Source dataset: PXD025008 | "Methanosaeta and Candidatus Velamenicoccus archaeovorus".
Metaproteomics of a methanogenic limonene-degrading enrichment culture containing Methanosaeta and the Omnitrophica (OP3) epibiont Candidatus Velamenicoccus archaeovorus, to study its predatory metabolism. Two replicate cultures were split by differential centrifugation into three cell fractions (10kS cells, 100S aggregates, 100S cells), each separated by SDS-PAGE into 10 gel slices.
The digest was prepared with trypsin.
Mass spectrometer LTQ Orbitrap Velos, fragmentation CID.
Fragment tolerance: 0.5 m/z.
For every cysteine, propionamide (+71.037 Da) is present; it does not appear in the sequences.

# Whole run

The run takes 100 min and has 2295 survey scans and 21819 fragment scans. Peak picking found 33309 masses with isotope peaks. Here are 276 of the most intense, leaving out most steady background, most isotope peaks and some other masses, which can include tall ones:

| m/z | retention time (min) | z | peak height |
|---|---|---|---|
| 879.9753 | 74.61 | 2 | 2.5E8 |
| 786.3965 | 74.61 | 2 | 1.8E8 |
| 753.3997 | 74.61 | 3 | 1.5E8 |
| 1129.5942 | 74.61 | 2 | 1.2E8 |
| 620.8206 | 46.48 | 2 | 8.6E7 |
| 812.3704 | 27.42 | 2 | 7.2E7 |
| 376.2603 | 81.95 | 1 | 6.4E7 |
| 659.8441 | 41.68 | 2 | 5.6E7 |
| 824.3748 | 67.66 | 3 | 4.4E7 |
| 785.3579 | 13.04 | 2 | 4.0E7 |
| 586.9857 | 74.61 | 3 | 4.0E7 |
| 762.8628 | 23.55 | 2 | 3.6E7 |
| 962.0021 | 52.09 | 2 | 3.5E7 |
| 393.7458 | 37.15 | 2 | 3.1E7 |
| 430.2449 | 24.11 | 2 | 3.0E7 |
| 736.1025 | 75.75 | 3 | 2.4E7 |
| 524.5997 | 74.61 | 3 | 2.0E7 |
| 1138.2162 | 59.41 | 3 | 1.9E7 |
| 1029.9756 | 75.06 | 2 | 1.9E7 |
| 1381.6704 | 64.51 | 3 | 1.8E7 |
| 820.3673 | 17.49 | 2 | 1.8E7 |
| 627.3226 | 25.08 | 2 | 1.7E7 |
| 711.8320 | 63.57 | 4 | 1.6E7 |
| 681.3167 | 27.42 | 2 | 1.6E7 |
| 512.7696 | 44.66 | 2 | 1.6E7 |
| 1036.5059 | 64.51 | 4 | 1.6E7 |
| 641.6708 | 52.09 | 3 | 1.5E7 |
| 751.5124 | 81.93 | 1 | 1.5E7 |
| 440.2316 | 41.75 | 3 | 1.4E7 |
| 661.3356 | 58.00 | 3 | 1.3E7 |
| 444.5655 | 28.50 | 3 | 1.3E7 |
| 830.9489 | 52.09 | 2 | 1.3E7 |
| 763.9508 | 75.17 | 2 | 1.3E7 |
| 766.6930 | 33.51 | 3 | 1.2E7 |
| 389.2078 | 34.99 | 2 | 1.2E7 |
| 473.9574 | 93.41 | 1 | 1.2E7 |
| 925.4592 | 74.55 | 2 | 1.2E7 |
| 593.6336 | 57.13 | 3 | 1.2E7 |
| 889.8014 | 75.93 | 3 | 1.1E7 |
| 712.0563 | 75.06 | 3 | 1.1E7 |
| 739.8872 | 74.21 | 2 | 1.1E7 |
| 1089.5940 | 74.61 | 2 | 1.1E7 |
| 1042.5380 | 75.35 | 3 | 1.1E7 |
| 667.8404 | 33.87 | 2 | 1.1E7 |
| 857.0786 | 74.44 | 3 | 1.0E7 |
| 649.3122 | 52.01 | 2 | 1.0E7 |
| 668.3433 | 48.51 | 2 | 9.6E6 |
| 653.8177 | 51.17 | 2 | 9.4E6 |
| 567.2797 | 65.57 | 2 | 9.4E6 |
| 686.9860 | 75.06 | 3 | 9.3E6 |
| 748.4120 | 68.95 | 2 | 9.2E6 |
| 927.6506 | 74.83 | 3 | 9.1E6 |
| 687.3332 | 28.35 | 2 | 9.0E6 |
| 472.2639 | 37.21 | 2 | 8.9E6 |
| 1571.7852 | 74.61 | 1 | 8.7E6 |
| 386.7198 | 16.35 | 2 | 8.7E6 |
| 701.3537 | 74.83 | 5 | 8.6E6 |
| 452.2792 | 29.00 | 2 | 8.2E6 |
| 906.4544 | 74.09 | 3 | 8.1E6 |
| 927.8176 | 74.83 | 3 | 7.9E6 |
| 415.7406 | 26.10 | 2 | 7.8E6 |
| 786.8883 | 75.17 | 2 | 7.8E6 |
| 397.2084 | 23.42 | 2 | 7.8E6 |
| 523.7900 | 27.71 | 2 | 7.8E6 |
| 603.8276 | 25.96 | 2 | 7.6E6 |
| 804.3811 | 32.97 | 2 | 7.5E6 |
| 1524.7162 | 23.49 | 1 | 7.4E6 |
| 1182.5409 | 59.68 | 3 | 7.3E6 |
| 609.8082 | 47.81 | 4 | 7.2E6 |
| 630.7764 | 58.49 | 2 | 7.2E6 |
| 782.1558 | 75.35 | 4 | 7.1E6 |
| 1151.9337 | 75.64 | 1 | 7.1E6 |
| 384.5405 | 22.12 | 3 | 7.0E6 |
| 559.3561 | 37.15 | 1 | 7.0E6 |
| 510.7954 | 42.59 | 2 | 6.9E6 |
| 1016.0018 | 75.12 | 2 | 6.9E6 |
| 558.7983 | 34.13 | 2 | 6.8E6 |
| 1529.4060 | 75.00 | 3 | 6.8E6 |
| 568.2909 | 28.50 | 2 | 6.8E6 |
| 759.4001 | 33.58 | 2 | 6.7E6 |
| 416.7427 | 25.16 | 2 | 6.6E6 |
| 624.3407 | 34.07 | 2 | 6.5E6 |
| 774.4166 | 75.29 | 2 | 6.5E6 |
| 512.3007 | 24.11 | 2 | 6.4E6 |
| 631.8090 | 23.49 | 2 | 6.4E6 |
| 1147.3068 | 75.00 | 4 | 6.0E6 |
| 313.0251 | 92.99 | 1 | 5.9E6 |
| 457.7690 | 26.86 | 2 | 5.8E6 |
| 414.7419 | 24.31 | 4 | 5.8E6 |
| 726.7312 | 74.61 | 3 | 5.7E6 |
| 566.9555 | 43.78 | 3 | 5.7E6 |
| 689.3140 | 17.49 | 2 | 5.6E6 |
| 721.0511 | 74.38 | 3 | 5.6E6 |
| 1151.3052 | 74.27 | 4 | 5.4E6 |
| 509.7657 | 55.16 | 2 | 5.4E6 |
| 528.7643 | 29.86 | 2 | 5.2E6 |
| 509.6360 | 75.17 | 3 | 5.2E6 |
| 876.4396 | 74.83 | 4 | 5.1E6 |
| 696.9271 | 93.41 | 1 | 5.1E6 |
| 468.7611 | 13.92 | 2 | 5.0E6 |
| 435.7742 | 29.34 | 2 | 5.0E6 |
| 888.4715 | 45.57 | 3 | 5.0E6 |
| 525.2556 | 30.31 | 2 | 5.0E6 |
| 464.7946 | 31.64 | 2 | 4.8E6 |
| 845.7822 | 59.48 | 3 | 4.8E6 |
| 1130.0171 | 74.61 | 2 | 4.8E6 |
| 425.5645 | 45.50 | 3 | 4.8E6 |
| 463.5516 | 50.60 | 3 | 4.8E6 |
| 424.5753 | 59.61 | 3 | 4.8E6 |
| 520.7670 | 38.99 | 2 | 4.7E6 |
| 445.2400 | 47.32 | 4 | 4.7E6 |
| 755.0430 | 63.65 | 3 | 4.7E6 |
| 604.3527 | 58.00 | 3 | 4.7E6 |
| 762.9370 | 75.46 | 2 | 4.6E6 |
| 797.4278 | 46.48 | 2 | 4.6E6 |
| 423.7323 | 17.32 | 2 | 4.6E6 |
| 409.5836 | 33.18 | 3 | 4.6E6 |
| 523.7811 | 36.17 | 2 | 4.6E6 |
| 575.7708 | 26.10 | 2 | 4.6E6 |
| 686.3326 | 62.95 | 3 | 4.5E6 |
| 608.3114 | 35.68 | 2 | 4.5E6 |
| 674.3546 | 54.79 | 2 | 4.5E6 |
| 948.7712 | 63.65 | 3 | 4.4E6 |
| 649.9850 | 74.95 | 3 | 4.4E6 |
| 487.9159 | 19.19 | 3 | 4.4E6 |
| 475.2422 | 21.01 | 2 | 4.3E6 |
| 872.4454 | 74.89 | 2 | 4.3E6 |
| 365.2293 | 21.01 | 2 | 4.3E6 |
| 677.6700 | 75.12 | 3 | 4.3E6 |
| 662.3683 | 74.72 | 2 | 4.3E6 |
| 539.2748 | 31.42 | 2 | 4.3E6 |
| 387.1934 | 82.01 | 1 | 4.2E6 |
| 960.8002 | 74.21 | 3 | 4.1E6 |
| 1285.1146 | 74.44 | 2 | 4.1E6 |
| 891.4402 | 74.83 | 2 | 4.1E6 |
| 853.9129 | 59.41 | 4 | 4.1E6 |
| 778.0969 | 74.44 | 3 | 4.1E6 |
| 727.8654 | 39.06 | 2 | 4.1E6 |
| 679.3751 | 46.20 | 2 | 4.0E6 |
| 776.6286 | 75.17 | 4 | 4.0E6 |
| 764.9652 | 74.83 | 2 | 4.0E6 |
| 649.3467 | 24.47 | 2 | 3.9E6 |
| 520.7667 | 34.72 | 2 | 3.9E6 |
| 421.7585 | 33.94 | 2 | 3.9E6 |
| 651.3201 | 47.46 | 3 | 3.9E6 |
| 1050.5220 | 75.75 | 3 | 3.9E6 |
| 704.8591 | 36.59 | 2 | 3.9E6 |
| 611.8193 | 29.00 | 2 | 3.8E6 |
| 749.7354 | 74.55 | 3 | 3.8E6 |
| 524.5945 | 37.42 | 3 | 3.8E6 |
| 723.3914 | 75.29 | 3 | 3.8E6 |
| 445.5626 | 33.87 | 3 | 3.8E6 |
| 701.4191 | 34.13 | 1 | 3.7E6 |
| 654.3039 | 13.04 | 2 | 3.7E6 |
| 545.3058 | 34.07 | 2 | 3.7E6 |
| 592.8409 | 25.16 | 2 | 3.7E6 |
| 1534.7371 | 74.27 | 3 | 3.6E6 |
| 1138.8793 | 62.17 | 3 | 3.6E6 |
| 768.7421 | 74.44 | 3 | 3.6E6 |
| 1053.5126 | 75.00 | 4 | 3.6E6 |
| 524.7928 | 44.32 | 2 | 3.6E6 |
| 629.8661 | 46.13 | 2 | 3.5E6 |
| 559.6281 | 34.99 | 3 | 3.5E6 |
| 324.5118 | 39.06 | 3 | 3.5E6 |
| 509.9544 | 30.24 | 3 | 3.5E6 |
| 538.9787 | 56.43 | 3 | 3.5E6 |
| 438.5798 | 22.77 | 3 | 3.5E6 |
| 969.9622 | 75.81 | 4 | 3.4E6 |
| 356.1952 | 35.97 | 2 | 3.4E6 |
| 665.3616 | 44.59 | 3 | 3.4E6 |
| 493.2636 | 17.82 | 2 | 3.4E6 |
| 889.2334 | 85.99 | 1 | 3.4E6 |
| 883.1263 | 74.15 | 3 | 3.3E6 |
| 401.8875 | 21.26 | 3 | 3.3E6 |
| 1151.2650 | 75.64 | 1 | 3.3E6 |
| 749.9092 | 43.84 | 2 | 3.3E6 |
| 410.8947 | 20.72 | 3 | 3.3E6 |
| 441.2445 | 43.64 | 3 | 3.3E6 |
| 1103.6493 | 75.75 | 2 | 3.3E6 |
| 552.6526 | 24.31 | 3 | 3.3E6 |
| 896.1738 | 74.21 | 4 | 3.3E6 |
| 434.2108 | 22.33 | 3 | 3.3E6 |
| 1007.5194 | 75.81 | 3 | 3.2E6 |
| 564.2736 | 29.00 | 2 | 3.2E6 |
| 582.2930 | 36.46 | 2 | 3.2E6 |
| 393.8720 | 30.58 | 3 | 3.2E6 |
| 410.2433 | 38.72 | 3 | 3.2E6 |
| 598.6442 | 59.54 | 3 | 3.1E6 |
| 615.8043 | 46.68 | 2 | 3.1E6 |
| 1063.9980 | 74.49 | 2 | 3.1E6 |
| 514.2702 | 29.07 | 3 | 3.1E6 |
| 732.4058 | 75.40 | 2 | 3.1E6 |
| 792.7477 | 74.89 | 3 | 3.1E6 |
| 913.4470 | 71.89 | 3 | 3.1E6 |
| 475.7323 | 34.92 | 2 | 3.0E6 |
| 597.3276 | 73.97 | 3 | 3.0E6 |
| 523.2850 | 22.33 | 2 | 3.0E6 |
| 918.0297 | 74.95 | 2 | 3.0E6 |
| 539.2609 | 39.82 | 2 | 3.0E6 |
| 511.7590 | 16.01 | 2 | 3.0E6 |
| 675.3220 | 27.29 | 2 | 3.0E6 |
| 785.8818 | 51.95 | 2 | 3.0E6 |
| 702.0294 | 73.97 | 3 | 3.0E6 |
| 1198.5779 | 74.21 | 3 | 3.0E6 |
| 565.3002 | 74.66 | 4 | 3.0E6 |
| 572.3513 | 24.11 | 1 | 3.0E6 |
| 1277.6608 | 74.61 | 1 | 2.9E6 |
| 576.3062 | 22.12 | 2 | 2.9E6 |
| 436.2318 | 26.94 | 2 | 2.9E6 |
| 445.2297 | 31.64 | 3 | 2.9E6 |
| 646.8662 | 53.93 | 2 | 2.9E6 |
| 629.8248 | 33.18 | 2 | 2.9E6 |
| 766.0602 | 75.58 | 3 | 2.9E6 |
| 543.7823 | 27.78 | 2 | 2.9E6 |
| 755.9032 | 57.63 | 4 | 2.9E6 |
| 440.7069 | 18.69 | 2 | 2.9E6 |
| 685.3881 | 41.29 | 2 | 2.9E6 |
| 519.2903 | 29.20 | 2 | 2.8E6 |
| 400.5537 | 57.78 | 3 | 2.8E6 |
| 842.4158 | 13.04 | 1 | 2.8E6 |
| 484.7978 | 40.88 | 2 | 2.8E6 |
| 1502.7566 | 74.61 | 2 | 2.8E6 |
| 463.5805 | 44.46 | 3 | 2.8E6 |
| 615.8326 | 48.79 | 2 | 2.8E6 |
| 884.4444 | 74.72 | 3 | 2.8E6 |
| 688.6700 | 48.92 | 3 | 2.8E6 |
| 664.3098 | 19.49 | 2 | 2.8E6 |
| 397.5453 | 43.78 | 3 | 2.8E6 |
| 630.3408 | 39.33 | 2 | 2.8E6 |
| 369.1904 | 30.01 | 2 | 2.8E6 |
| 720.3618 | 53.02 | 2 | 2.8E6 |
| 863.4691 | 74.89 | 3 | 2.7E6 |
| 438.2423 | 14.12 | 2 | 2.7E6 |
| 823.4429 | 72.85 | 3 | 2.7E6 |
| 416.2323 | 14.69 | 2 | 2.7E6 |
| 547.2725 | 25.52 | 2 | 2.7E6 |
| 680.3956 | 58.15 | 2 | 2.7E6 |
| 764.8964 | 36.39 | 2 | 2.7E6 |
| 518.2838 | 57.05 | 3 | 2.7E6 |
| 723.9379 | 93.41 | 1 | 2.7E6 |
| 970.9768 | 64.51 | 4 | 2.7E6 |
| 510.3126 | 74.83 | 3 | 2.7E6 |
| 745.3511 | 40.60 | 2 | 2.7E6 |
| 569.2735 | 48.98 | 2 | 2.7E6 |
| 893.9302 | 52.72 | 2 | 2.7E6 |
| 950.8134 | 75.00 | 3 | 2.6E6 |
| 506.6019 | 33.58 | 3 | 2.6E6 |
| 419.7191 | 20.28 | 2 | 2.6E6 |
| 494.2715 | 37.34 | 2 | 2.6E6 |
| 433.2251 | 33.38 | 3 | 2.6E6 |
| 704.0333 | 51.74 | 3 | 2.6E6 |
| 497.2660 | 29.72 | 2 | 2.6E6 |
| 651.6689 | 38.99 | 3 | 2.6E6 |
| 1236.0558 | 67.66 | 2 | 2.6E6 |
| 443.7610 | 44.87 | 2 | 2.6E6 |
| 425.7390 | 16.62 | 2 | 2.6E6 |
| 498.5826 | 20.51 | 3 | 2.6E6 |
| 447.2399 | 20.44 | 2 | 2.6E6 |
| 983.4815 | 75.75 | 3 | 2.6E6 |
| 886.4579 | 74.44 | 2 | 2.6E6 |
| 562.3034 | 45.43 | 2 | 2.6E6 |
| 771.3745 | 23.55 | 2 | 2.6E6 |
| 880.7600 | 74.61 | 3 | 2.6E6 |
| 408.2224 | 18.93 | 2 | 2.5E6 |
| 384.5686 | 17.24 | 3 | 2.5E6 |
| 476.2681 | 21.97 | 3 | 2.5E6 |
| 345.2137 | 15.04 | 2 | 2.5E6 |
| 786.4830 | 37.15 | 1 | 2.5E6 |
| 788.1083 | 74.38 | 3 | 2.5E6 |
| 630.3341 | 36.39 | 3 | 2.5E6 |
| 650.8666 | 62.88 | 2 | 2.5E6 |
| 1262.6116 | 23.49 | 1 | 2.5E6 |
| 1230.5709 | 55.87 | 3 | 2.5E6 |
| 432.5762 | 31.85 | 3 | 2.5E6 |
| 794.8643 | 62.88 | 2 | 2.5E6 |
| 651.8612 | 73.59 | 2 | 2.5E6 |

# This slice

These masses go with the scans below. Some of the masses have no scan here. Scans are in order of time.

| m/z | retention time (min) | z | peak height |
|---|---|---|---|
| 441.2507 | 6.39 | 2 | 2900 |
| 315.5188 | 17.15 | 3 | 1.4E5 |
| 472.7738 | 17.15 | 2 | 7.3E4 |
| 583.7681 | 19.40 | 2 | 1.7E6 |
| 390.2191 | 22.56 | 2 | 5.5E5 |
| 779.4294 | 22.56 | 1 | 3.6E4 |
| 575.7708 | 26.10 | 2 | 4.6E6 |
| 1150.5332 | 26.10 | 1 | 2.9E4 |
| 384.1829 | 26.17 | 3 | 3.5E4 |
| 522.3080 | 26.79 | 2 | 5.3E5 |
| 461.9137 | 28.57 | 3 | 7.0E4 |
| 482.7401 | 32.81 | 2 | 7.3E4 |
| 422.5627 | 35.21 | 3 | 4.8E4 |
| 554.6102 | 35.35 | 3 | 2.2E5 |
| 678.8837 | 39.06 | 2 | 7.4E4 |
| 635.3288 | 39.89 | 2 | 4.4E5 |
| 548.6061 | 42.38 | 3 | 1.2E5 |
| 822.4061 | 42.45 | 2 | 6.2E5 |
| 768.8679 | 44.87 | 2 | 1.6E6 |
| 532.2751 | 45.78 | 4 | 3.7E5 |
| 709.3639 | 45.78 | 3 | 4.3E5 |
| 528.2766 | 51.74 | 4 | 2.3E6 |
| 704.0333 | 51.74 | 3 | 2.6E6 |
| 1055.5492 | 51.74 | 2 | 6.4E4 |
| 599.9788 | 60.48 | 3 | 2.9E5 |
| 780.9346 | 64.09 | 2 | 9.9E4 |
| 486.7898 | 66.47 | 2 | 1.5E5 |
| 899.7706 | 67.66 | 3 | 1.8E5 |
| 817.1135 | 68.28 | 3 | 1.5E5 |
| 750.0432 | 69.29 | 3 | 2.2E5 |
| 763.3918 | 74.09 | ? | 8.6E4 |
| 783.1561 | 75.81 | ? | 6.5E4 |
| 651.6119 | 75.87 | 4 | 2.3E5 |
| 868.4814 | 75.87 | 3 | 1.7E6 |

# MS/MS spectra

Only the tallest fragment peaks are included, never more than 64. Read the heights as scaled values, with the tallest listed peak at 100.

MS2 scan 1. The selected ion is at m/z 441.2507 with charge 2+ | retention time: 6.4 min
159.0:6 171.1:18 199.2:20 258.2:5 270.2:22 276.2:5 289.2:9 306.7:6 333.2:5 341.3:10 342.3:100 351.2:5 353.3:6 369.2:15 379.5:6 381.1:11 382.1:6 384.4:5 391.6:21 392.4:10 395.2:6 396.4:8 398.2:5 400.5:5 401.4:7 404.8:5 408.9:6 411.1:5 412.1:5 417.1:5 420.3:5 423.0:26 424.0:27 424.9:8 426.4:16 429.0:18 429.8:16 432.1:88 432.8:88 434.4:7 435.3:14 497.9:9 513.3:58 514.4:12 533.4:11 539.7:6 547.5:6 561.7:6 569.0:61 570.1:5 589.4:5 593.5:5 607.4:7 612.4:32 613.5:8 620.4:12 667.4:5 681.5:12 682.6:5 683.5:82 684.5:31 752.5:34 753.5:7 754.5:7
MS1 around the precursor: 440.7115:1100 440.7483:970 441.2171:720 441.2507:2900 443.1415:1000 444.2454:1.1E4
Suggested sequence: VVAVSHNR, very high, 99%
Labelled peaks:
y2	289.2
y3	426.4
y4	513.3
y5	612.4
y6	683.5
y6(2+)	342.3
b2	199.2
b3	270.2
b4	369.2
b6	593.5
a2	171.1
parent-H2O(2+)	432.1
y4 13C	514.4
y5 13C	613.5
y6 13C	684.5

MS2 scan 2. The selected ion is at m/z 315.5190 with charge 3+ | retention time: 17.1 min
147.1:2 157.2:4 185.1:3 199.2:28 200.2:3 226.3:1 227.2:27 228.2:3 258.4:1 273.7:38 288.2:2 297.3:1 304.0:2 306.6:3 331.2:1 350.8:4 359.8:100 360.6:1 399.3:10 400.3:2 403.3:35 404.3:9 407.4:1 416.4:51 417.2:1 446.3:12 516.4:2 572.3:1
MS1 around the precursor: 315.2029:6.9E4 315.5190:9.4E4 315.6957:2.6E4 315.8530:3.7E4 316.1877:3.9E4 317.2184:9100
Suggested sequence: LLGDGKVDK, very high, 99%
Labelled peaks:
y5(2+)	273.7
y7(2+)	359.8
y8(2+)	416.4
b2	227.2
b4	399.3
y7-H2O(2+)	350.8
a2	199.2
b4 13C	400.3

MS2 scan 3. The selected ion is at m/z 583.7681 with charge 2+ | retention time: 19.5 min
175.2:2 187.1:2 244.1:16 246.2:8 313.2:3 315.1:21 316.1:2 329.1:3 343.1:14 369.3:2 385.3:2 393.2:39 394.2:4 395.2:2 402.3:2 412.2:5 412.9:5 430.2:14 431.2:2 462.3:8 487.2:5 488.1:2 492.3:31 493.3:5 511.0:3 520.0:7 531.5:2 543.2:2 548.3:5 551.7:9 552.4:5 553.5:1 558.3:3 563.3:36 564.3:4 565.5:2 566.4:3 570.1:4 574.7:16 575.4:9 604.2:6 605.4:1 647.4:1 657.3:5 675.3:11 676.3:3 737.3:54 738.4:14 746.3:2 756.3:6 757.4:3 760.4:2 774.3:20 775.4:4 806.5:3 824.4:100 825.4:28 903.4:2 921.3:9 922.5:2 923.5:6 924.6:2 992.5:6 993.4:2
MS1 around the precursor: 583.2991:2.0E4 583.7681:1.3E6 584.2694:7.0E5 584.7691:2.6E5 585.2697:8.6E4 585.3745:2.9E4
Suggested sequence: AGDVSCAVM[+15.9949]AR, very high, 99%
Labelled peaks:
y2	246.2
y3	393.2
y4	492.3
y5	563.3
y6	737.3
y7	824.4
y8	923.5
y8(2+)	462.3
y10(2+)	548.3
b3	244.1
b4	343.1
b5	430.2
b6	604.2
b7	675.3
b8	774.3
b9	921.3
b10	992.5
b5-H2O	412.2
b7-H2O	657.3
b8-H2O	756.3
b9-H2O	903.4
a4	315.1
a5	402.3
a8	746.3
parent-H2O(2+)	574.7
y3 13C	394.2
b5 13C	431.2
y4 13C	493.3
y5 13C	564.3
b6 13C	605.4
b7 13C	676.3
y6 13C	738.4
b8-H2O 13C	757.4
b8 13C	775.4
y7 13C	825.4
y8 13C	924.6
b10 13C	993.4

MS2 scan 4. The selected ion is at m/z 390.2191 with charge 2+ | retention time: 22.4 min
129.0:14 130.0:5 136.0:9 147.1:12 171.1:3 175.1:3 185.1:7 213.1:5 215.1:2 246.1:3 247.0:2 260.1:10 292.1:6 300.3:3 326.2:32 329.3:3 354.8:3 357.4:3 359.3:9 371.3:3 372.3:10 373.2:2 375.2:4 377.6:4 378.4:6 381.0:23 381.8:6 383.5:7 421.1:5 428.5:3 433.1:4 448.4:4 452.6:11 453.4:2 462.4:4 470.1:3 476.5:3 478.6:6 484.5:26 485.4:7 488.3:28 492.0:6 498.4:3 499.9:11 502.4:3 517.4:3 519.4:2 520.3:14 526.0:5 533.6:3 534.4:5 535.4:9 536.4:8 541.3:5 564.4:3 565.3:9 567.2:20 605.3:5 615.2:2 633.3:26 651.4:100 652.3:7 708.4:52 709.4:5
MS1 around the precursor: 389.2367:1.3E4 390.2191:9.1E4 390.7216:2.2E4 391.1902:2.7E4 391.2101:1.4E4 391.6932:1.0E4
Suggested sequence: AGYEVIK, very high, 99%
Labelled peaks:
y1	147.1
y2	260.1
y3	359.3
y4	488.3
y5	651.4
y5(2+)	326.2
y6	708.4
b2	129.0
b3	292.1
b4	421.1
b5	520.3
b6	633.3
immonium Y	136.0
y5 13C	652.3
y6 13C	709.4

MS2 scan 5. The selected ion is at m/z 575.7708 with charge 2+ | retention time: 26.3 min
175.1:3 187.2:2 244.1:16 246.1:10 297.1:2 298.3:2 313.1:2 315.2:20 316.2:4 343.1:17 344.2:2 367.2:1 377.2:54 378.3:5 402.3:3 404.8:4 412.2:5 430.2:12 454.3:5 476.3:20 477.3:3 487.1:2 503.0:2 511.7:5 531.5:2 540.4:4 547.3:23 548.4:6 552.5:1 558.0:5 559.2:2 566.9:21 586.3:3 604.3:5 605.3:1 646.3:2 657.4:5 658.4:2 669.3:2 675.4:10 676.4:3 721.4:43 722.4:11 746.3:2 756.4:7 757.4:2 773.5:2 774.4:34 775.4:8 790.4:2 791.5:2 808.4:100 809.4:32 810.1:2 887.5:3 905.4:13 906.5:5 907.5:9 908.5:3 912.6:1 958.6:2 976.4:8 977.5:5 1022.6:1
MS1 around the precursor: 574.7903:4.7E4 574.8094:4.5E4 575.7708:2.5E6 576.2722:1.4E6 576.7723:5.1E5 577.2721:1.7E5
Against scan 3, the neutral mass is about 15.99 Da lighter. The peaks in common include that scan's b3, b4, b5, b6, b7, b8 and y2. Shifted by that mass: that scan's b9 to 905.4, b10 to 976.4, y3 to 377.2, y4 to 476.3, y5 to 547.3.
Suggested sequence: AGDVSCAVMAR, very high, 99%
Labelled peaks:
y1	175.1
y2	246.1
y3	377.2
y4	476.3
y5	547.3
y6	721.4
y7	808.4
y7(2+)	404.8
y8	907.5
y8(2+)	454.3
y9(2+)	511.7
y10(2+)	540.4
b3	244.1
b4	343.1
b5	430.2
b6	604.3
b7	675.4
b8	774.4
b9	905.4
b10	976.4
y7-H2O	790.4
b5-H2O	412.2
b6-H2O	586.3
b7-H2O	657.4
b8-H2O	756.4
b9-H2O	887.5
b10-H2O	958.6
a4	315.2
a5	402.3
parent-H2O(2+)	566.9
y3 13C	378.3
y4 13C	477.3
y5 13C	548.4
b6 13C	605.3
b7-H2O 13C	658.4
b7 13C	676.4
y6 13C	722.4
b8-H2O 13C	757.4
b8 13C	775.4
y7 13C	809.4
b9 13C	906.5
y8 13C	908.5
b10 13C	977.5

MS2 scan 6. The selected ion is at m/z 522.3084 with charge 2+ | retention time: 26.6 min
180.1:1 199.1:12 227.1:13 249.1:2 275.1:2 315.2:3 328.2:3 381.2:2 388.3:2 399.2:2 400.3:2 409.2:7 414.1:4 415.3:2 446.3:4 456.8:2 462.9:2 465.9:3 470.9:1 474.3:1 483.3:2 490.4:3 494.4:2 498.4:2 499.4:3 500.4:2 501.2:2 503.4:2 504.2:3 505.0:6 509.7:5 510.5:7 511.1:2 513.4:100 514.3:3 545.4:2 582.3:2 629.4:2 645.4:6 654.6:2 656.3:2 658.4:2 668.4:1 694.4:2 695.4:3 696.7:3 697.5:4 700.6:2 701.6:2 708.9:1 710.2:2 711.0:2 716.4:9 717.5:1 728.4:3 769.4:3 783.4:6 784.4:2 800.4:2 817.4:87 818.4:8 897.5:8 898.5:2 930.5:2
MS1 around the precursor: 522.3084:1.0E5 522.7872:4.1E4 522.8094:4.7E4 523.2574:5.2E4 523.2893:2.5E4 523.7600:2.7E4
Suggested sequence: IITAEQLQK, very high, 99%
Labelled peaks:
y5	645.4
y6	716.4
y7	817.4
y7(2+)	409.2
y8	930.5
y8(2+)	465.9
b2	227.1
b3	328.2
b7	769.4
b8	897.5
y7-NH3	800.4
b4-H2O	381.2
a2	199.1
parent-H2O(2+)	513.4
y6 13C	717.5
y7 13C	818.4
b8 13C	898.5

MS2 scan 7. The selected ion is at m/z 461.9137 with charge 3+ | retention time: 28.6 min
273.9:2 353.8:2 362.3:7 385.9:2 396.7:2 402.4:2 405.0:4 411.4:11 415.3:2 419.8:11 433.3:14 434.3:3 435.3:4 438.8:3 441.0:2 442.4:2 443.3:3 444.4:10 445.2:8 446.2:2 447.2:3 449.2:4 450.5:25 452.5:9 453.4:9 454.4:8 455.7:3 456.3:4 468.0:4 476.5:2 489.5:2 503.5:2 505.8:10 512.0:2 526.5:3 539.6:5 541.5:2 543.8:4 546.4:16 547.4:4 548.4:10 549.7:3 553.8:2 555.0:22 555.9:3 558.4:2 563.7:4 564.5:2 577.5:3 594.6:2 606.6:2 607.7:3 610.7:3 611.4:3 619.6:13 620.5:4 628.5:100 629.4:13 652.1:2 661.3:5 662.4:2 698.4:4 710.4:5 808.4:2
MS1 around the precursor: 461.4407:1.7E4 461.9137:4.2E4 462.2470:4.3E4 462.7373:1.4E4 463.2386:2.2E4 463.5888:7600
Suggested sequence: KFGKDFDLASQK, very high, 99%
Labelled peaks:
y4	433.3
y5	546.4
y6	661.3
y7	808.4
y10(2+)	555.0
y11(2+)	628.5
b7(2+)	419.8
b4-NH3	444.4
a5	548.4
b11(2+) or y11-H2O(2+)	619.6
y4 13C	434.3
y5 13C	547.4
y6 13C	662.4

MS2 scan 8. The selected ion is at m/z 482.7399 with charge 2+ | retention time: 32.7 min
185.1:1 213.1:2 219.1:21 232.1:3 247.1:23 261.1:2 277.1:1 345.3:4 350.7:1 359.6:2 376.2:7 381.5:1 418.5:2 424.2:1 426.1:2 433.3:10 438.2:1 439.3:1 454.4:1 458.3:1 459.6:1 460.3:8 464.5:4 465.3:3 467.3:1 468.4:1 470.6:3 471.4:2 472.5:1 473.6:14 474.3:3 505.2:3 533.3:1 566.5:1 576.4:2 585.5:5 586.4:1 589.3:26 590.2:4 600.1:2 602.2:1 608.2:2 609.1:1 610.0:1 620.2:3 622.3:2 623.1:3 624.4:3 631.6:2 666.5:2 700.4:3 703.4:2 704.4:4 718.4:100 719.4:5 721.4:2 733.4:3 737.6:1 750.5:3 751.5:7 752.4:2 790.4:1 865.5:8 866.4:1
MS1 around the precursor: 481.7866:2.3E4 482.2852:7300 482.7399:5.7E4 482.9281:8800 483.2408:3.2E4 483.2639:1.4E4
Suggested sequence: VFEEDLGR, very high, 99%
Labelled peaks:
y2	232.1
y3	345.3
y4	460.3
y5	589.3
y6	718.4
y7	865.5
y7(2+)	433.3
b2	247.1
b3	376.2
b4	505.2
b5	620.2
b6	733.4
y6-H2O	700.4
a2	219.1
parent-H2O(2+)	473.6
y5 13C	590.2
y6 13C	719.4
y7 13C	866.4

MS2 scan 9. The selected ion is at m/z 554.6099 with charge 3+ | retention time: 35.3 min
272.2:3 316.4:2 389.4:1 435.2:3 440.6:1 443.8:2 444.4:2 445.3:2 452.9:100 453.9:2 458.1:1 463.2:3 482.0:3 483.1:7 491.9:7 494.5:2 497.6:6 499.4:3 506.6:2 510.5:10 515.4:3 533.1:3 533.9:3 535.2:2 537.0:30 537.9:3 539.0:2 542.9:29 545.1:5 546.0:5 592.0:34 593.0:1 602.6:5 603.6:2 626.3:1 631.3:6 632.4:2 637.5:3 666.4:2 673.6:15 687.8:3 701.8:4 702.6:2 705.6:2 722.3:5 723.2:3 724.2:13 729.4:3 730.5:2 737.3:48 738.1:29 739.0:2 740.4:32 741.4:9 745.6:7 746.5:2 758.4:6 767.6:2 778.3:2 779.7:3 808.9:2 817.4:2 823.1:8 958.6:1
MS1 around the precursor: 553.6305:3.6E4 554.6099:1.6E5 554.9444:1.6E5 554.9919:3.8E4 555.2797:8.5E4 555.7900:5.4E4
Suggested sequence: VSVTAGASGLDAPM[+15.9949]DPR picked at isotope +2, very high, 99%
Labelled peaks:
y2	272.2
y5	631.3
y7	817.4
y14(2+)	687.8
y15(2+)	737.3
b8	673.6
y5 13C	632.4

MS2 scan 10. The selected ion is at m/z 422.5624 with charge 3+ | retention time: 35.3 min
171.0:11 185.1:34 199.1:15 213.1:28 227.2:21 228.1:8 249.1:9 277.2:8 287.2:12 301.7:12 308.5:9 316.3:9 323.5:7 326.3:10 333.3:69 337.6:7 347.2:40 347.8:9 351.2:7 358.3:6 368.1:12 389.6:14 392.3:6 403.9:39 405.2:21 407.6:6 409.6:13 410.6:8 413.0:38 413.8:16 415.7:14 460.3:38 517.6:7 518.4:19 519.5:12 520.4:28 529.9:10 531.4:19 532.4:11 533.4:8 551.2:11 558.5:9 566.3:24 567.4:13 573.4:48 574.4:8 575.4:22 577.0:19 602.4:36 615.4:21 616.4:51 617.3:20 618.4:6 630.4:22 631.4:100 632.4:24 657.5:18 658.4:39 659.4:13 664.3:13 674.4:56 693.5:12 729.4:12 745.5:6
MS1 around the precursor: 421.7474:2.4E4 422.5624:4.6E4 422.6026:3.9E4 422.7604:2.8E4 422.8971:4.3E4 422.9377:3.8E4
Suggested sequence: KGDYSLAAELAK, high, 85%; or something unlisted, very low, 15%
Labelled peaks:
y4	460.3
y5	531.4
y6	602.4
y6(2+)	301.7
y7(2+)	358.3
b5	551.2
b6	664.3
b8(2+)	403.9

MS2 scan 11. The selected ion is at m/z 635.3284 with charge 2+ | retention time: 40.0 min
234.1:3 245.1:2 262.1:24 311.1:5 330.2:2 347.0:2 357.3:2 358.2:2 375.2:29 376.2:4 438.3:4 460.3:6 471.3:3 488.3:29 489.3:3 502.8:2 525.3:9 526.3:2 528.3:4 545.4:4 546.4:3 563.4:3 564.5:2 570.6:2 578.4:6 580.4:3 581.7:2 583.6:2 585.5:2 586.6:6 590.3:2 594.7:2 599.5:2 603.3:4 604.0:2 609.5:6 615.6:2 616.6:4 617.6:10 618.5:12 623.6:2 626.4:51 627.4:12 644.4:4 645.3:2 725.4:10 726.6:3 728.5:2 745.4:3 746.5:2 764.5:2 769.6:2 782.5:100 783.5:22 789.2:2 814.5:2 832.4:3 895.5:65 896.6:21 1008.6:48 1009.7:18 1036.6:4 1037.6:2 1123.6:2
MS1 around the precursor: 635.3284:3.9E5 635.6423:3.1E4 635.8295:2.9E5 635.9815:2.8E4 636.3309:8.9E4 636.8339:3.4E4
Suggested sequence: NM[+15.9949]IIGVTSGFSK, very high, 99%
Labelled peaks:
y4	438.3
y5	525.3
y7	725.4
y8	782.5
y9	895.5
y10	1008.6
y11(2+)	578.4
b2	262.1
b3	375.2
b4	488.3
b5	545.4
b6	644.4
b7	745.4
b8	832.4
b10	1036.6
b11	1123.6
y8-H2O	764.5
b2-NH3	245.1
b3-H2O	357.3
b3-NH3	358.2
b4-NH3	471.3
b5-NH3	528.3
b7-NH3	728.5
b8-H2O	814.5
a4	460.3
b3 13C	376.2
b4 13C	489.3
y5 13C	526.3
b6 13C	645.3
y7 13C	726.6
y8 13C	783.5
y9 13C	896.6
y10 13C	1009.7
b10 13C	1037.6

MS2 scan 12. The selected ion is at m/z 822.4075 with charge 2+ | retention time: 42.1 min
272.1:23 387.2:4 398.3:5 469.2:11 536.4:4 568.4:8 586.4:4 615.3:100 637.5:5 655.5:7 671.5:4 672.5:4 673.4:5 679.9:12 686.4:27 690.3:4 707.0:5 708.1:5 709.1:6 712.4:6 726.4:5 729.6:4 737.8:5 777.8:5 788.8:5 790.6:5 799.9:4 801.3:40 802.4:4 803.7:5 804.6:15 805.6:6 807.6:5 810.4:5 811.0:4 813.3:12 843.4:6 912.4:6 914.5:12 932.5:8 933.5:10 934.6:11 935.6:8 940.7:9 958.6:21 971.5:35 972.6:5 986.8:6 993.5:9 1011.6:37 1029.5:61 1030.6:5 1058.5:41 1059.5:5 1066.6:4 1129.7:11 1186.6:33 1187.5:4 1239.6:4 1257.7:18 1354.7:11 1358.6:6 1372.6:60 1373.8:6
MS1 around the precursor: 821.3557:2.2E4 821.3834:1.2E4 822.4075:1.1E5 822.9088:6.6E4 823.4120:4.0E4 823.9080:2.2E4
Suggested sequence: VSVTAGASGLDAPMDPR, very high, 99%
Labelled peaks:
y2	272.1
y5	615.3
y6	686.4
y7	801.3
y8	914.5
y9	971.5
y10	1058.5
y11	1129.7
y12	1186.6
y14	1358.6
y14(2+)	679.9
y15(2+)	729.6
b7	586.4
b8	673.4
b10	843.4
b11	958.6
b12	1029.5
b15	1372.6
b7-H2O	568.4
b8-H2O	655.5
b9-H2O	712.4
b12-H2O	1011.6
b15-H2O	1354.7
b14 or y13	1257.7
parent-H2O(2+)	813.3
y7 13C	802.4
y9 13C	972.6
b12 13C	1030.6
y10 13C	1059.5
y12 13C	1187.5
b15 13C	1373.8

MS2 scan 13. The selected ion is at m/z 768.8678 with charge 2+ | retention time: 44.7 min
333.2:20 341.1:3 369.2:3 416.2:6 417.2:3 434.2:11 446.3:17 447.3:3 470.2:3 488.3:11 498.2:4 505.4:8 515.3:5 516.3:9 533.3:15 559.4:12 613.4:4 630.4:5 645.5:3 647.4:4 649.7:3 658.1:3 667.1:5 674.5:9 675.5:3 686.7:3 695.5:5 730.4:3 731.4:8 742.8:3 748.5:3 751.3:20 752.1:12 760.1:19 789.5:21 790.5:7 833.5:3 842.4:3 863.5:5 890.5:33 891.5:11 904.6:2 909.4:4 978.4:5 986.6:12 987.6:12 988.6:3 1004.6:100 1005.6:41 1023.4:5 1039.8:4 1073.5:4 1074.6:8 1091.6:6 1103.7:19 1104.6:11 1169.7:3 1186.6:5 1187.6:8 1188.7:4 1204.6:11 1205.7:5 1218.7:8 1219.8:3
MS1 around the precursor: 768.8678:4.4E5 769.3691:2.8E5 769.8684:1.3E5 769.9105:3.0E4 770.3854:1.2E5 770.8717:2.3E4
Suggested sequence: FGNDVNTDDIISAR, very high, 99%
Labelled peaks:
y3	333.2
y4	446.3
y5	559.4
y6	674.5
y7	789.5
y8	890.5
y9	1004.6
y10	1103.7
y11	1218.7
y13(2+)	695.5
b4	434.2
b5	533.3
b6	647.4
b7	748.5
b8	863.5
b9	978.4
b10	1091.6
b11	1204.6
y9-H2O	986.6
y9-NH3	987.6
b4-H2O	416.2
b5-H2O	515.3
b5-NH3	516.3
b6-NH3	630.4
b7-H2O	730.4
b7-NH3	731.4
b10-H2O	1073.5
b11-H2O	1186.6
b11-NH3	1187.6
a5	505.4
parent-H2O(2+)	760.1
y4 13C	447.3
y6 13C	675.5
y7 13C	790.5
y8 13C	891.5
y9-NH3 13C	988.6
y9 13C	1005.6
y10 13C	1104.6
b11-NH3 13C	1188.7
b11 13C	1205.7
y11 13C	1219.8

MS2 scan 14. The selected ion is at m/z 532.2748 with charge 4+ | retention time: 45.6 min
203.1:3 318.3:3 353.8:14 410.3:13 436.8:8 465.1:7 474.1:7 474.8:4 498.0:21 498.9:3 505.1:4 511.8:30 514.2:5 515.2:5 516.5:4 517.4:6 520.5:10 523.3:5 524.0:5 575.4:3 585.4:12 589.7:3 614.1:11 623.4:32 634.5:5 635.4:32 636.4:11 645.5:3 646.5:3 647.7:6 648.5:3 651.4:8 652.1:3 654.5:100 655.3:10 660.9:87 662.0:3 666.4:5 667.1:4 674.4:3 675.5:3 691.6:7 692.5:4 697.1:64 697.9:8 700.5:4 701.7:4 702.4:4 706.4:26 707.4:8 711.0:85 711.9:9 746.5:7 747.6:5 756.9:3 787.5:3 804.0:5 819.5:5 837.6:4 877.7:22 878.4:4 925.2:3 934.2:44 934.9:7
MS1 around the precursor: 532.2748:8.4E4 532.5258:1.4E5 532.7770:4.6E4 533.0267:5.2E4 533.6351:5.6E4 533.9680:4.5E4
Suggested sequence: KIAGDELEHQGELADM[+15.9949]IIK, very high, 99%
Labelled peaks:
y4	520.5
y5	635.4
y6	706.4
y6(2+)	353.8
y7	819.5
y7(2+)	410.3
y12(2+)	700.5
y13(2+)	756.9
b6	614.1
b12(2+)	654.5
b13(2+)	711.0
b14(2+)	746.5
b15(2+)	804.0
b16(2+)	877.7
b16(3+)	585.4
b17(2+)	934.2
b18(3+)	660.9
y5 13C	636.4
y6 13C	707.4

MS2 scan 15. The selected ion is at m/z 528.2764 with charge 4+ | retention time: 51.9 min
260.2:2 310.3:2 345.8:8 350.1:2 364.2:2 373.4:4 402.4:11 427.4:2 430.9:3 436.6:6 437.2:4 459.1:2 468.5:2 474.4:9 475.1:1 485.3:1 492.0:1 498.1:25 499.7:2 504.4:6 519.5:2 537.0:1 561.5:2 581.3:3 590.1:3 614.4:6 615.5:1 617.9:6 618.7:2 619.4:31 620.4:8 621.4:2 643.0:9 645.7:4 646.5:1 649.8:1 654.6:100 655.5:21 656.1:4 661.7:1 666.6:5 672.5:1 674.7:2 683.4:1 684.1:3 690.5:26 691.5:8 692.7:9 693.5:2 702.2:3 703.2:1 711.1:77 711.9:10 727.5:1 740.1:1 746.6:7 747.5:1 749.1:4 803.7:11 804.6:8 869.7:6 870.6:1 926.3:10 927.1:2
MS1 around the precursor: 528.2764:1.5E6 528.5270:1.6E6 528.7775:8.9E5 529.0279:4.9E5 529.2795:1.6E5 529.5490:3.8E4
Against scan 14, the neutral mass is about 15.99 Da lighter. The peaks in common include scan 14's b6, b12(2+), b13(2+) and b14(2+). Moved by the same mass, divided by the ion's charge: that scan's b16(2+) to 869.7, y4 to 504.4, y5 to 619.4, y6 to 690.5, y6(2+) to 345.8.
Suggested sequence: KIAGDELEHQGELADMIIK, very high, 99%
Labelled peaks:
y3	373.4
y4	504.4
y5	619.4
y6	690.5
y6(2+)	345.8
y7(2+)	402.4
y12(2+)	692.7
y13(2+)	749.1
b6	614.4
b7(2+)	364.2
b12(2+)	654.6
b13(2+)	711.1
b13(3+)	474.4
b14(2+)	746.6
b14(3+)	498.1
b16(2+)	869.7
y7 or b15(2+)	803.7
b17(2+) or y17-H2O(2+)	926.3
b6 13C	615.5
y5 13C	620.4
y6 13C	691.5

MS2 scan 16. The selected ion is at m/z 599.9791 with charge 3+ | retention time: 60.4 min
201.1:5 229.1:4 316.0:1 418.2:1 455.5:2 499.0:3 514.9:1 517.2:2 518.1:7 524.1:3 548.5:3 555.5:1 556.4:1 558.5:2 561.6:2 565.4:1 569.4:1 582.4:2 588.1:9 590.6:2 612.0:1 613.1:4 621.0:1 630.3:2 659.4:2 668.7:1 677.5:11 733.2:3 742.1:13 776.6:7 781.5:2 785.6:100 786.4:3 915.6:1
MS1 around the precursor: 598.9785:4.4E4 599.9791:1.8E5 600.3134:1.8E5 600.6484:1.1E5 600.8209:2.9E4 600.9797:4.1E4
Suggested sequence: DLSEEEVSHITAVLQK, very high, 99%
Labelled peaks:
y5	558.5
y6	659.4
y8(2+)	455.5
y9(2+)	499.0
y10(2+)	548.5
y11(2+)	613.1
y12(2+)	677.5
y13(2+)	742.1
y14(2+)	785.6
y14(3+)	524.1
b2	229.1
y14-H2O(2+)	776.6
a2	201.1

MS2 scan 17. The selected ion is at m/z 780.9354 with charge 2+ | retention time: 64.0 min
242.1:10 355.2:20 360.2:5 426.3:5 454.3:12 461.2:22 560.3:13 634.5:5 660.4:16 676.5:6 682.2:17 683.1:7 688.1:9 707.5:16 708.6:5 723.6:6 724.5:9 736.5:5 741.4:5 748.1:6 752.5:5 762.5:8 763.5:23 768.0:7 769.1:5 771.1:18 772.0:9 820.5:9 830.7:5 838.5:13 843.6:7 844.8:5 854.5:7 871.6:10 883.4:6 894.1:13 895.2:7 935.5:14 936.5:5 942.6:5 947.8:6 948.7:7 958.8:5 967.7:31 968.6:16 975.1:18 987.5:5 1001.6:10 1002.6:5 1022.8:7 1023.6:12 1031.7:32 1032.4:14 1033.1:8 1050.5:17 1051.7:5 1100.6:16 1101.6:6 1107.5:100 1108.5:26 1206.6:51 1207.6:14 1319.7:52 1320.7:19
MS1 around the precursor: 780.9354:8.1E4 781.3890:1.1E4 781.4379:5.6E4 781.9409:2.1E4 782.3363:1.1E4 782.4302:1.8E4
Suggested sequence: LQLVGDDLFVTNVK, very high, 99%
Labelled peaks:
y3	360.2
y4	461.2
y5	560.3
y6	707.5
y7	820.5
y8	935.5
y9	1050.5
y10	1107.5
y11	1206.6
y12	1319.7
y12(2+)	660.4
y13(2+)	724.5
b2	242.1
b3	355.2
b4	454.3
b7	741.4
b8	854.5
b9	1001.6
b10	1100.6
y9-H2O	1032.4
a4	426.3
y6 13C	708.6
y8 13C	936.5
b9 13C	1002.6
y9 13C	1051.7
b10 13C	1101.6
y10 13C	1108.5
y11 13C	1207.6
y12 13C	1320.7

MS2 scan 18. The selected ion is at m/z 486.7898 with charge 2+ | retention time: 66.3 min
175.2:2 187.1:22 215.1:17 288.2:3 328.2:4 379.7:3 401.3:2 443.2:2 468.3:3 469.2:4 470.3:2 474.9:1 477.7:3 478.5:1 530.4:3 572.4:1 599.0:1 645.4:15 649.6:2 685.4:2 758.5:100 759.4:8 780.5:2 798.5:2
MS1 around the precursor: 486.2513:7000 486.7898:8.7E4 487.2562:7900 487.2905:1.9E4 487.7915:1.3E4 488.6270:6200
Suggested sequence: TILDELIR, very high, 99%
Labelled peaks:
y1	175.2
y2	288.2
y3	401.3
y4	530.4
y5	645.4
y6	758.5
y6(2+)	379.7
b2	215.1
b3	328.2
b4	443.2
b5	572.4
b6	685.4
b7	798.5
b7-H2O	780.5
a2	187.1
parent-H2O(2+)	477.7
y6 13C	759.4

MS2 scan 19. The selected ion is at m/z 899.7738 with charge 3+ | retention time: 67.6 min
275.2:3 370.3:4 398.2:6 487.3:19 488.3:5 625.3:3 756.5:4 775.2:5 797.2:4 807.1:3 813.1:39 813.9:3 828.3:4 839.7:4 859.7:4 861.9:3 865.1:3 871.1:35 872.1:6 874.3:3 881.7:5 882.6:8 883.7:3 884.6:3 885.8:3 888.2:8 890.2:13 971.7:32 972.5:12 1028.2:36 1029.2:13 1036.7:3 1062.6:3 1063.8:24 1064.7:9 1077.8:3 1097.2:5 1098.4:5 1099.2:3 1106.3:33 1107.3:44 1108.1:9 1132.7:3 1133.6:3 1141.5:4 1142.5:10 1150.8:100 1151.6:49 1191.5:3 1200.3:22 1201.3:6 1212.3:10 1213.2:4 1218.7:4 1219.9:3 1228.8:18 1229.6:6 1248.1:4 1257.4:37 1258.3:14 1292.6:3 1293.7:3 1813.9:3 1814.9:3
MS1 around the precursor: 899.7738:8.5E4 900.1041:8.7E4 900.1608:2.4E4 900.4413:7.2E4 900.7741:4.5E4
Suggested sequence: SPGGVSSALYTESINEFLSRDPDAGK, very high, 99%
Labelled peaks:
y3	275.2
y5	487.3
y14(2+)	775.2
y15(2+)	839.7
y16(2+)	890.2
y17(2+)	971.7
y18(2+)	1028.2
y19(2+)	1063.8
y20(2+)	1107.3
y21(2+)	1150.8
y22(2+)	1200.3
y23(2+)	1228.8
y24(2+)	1257.4
b5	398.2
b9	756.5
b16(2+)	797.2
b21(2+)	1106.3
b23(2+)	1212.3
y8-NH3	828.3
y21-H2O(2+)	1141.5
b8-H2O	625.3
b21-H2O(2+)	1097.2
a5	370.3
y5 13C	488.3

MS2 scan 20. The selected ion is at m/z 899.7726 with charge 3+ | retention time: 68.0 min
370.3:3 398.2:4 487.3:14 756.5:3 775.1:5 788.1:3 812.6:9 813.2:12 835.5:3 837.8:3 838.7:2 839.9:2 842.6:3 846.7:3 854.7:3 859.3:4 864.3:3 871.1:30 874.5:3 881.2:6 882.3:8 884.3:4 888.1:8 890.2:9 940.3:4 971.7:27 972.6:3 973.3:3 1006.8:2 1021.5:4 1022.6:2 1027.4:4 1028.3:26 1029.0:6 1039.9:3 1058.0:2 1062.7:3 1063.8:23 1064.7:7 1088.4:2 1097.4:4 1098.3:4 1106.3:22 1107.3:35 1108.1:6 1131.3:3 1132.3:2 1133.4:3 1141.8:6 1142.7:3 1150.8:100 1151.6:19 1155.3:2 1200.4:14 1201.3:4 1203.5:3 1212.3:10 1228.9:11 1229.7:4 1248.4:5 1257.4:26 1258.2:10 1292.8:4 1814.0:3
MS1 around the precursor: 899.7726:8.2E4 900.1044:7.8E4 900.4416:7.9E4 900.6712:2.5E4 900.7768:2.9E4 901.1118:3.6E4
The same precursor as scan 19 and at about the same time. Recurring here: that scan's y17(2+), y18(2+), y19(2+), y20(2+), y21(2+), y22(2+), y23(2+) and y24(2+).
Suggested sequence: SPGGVSSALYTESINEFLSRDPDAGK, high, 90%
Labelled peaks:
y5	487.3
y14(2+)	775.1
y16(2+)	890.2
y17(2+)	971.7
y18(2+)	1028.3
y19(2+)	1063.8
y20(2+)	1107.3
y21(2+)	1150.8
y22(2+)	1200.4
y23(2+)	1228.9
y24(2+)	1257.4
b5	398.2
b9	756.5
b21(2+)	1106.3
b23(2+)	1212.3

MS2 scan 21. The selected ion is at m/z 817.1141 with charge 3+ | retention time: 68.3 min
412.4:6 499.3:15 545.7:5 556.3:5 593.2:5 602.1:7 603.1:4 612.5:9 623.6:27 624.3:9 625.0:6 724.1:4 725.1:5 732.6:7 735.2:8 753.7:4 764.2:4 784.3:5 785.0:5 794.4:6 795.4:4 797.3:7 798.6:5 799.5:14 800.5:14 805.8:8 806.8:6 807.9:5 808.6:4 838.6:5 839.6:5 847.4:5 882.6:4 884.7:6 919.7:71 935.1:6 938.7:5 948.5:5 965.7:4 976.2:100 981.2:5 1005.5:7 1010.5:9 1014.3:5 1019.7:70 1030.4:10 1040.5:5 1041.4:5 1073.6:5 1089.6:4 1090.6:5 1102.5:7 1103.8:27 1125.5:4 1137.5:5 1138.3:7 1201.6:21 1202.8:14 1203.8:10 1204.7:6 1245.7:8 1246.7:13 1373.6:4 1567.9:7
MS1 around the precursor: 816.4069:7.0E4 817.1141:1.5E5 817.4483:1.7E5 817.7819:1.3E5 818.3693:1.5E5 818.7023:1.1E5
Suggested sequence: AVGYPVQNLMQPVAVAQAISPAPK, high, 90%
Labelled peaks:
y4	412.4
y5	499.3
y6	612.5
y9	882.6
y13(2+)	625.0
y20(2+)	1030.4
b10	1073.6
b11	1201.6
b14(2+)	735.2
b15	1567.9
b18(2+)	919.7
b19(2+)	976.2
b20(2+)	1019.7
b22(2+)	1103.8
b20-H2O(2+)	1010.5

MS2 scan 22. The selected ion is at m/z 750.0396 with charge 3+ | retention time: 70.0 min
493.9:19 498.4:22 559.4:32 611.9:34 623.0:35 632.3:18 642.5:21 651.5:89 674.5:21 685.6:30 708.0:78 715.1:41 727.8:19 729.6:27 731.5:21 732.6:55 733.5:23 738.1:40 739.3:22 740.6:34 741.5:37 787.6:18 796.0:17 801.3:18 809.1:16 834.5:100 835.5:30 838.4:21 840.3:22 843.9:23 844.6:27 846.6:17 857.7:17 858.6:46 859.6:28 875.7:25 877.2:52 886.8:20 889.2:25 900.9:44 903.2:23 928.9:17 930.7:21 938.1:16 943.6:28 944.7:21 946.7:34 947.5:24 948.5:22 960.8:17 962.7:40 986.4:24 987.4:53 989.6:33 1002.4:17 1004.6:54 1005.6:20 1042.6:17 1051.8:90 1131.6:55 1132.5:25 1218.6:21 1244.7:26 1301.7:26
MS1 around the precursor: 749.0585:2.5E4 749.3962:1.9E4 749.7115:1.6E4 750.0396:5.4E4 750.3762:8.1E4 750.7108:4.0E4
Suggested sequence: AFFLLSHADEIGLSDDQLEK, high, 90%
Labelled peaks:
y5	632.3
y7	834.5
y9	1004.6
y10(2+)	559.4
b9	1002.4
b10	1131.6
b11	1244.7
b11(2+)	623.0
b12	1301.7
b12(2+)	651.5
b13(2+)	708.0
b15(2+)	809.1
b17(2+)	930.7
b18(2+)	987.4
b19(2+)	1051.8
b12-H2O(2+)	642.5
b16-H2O(2+)	857.7
b19-H2O(2+)	1042.6
y7 13C	835.5
y9 13C	1005.6
b10 13C	1132.5

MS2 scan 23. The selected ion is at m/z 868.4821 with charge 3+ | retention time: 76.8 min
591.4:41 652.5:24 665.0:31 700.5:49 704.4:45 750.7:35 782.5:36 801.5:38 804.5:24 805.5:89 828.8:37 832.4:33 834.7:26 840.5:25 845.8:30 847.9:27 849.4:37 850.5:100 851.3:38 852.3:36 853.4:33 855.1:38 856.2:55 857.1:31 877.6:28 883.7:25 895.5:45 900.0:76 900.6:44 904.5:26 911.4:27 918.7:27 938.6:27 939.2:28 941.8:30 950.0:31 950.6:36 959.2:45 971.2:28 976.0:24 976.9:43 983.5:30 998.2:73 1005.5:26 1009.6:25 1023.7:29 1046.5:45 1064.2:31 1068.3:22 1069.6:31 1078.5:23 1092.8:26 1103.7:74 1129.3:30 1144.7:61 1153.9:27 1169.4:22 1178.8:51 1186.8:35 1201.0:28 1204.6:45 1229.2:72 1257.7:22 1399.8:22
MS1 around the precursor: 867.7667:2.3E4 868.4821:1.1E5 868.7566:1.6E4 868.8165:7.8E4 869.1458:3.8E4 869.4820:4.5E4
Suggested sequence: ALLGNTVLLGAYAAATGQLTLDDLTK, very high, 99%
Labelled peaks:
y5	591.4
y6	704.4
y7	805.5
y9	1046.5
y10	1103.7
y11	1204.6
y17(2+)	855.1
y18(2+)	911.4
y21(2+)	1068.3
y23(2+)	1153.9
b8	782.5
b9	895.5
b11	1023.7
b12	1186.8
b14(2+)	665.0
b15	1399.8
b15(2+)	700.5
b19(2+)	900.0
b20(2+)	950.6
b24(2+)	1178.8
b25(2+)	1229.2
b9-H2O	877.6
b18-H2O(2+)	834.7
b13 or y12-H2O	1257.7

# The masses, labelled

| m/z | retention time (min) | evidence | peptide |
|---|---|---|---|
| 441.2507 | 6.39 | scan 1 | VVAVSHNR |
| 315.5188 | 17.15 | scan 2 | LLGDGKVDK |
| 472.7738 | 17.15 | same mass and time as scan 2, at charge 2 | LLGDGKVDK |
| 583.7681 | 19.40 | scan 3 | AGDVSCAVM[+15.9949]AR |
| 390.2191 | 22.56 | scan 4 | AGYEVIK |
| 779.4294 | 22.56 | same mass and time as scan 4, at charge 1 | AGYEVIK |
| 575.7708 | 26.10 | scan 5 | AGDVSCAVMAR |
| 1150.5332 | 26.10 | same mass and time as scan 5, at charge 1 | AGDVSCAVMAR |
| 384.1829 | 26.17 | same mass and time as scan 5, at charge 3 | AGDVSCAVMAR |
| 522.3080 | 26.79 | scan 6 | IITAEQLQK |
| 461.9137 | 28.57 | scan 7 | KFGKDFDLASQK |
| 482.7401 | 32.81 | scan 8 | VFEEDLGR |
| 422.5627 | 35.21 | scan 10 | KGDYSLAAELAK |
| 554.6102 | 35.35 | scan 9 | VSVTAGASGLDAPM[+15.9949]DPR picked at isotope +2 |
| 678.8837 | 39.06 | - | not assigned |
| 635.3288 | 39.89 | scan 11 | NM[+15.9949]IIGVTSGFSK |
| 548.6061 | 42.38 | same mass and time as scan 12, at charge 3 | VSVTAGASGLDAPMDPR |
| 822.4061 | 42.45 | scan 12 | VSVTAGASGLDAPMDPR |
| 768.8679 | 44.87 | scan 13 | FGNDVNTDDIISAR |
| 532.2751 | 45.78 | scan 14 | KIAGDELEHQGELADM[+15.9949]IIK |
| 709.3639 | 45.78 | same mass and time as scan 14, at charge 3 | KIAGDELEHQGELADM[+15.9949]IIK |
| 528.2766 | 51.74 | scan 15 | KIAGDELEHQGELADMIIK |
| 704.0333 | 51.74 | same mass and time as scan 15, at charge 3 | KIAGDELEHQGELADMIIK |
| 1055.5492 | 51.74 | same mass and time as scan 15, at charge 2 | KIAGDELEHQGELADMIIK |
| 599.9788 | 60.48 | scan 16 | DLSEEEVSHITAVLQK |
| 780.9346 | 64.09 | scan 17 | LQLVGDDLFVTNVK |
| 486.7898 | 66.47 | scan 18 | TILDELIR |
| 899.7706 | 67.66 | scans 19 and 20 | SPGGVSSALYTESINEFLSRDPDAGK |
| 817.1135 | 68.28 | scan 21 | AVGYPVQNLMQPVAVAQAISPAPK |
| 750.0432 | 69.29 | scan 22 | AFFLLSHADEIGLSDDQLEK |
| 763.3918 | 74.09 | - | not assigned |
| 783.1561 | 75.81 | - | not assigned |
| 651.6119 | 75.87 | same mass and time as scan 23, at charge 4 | ALLGNTVLLGAYAAATGQLTLDDLTK |
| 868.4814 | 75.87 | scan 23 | ALLGNTVLLGAYAAATGQLTLDDLTK |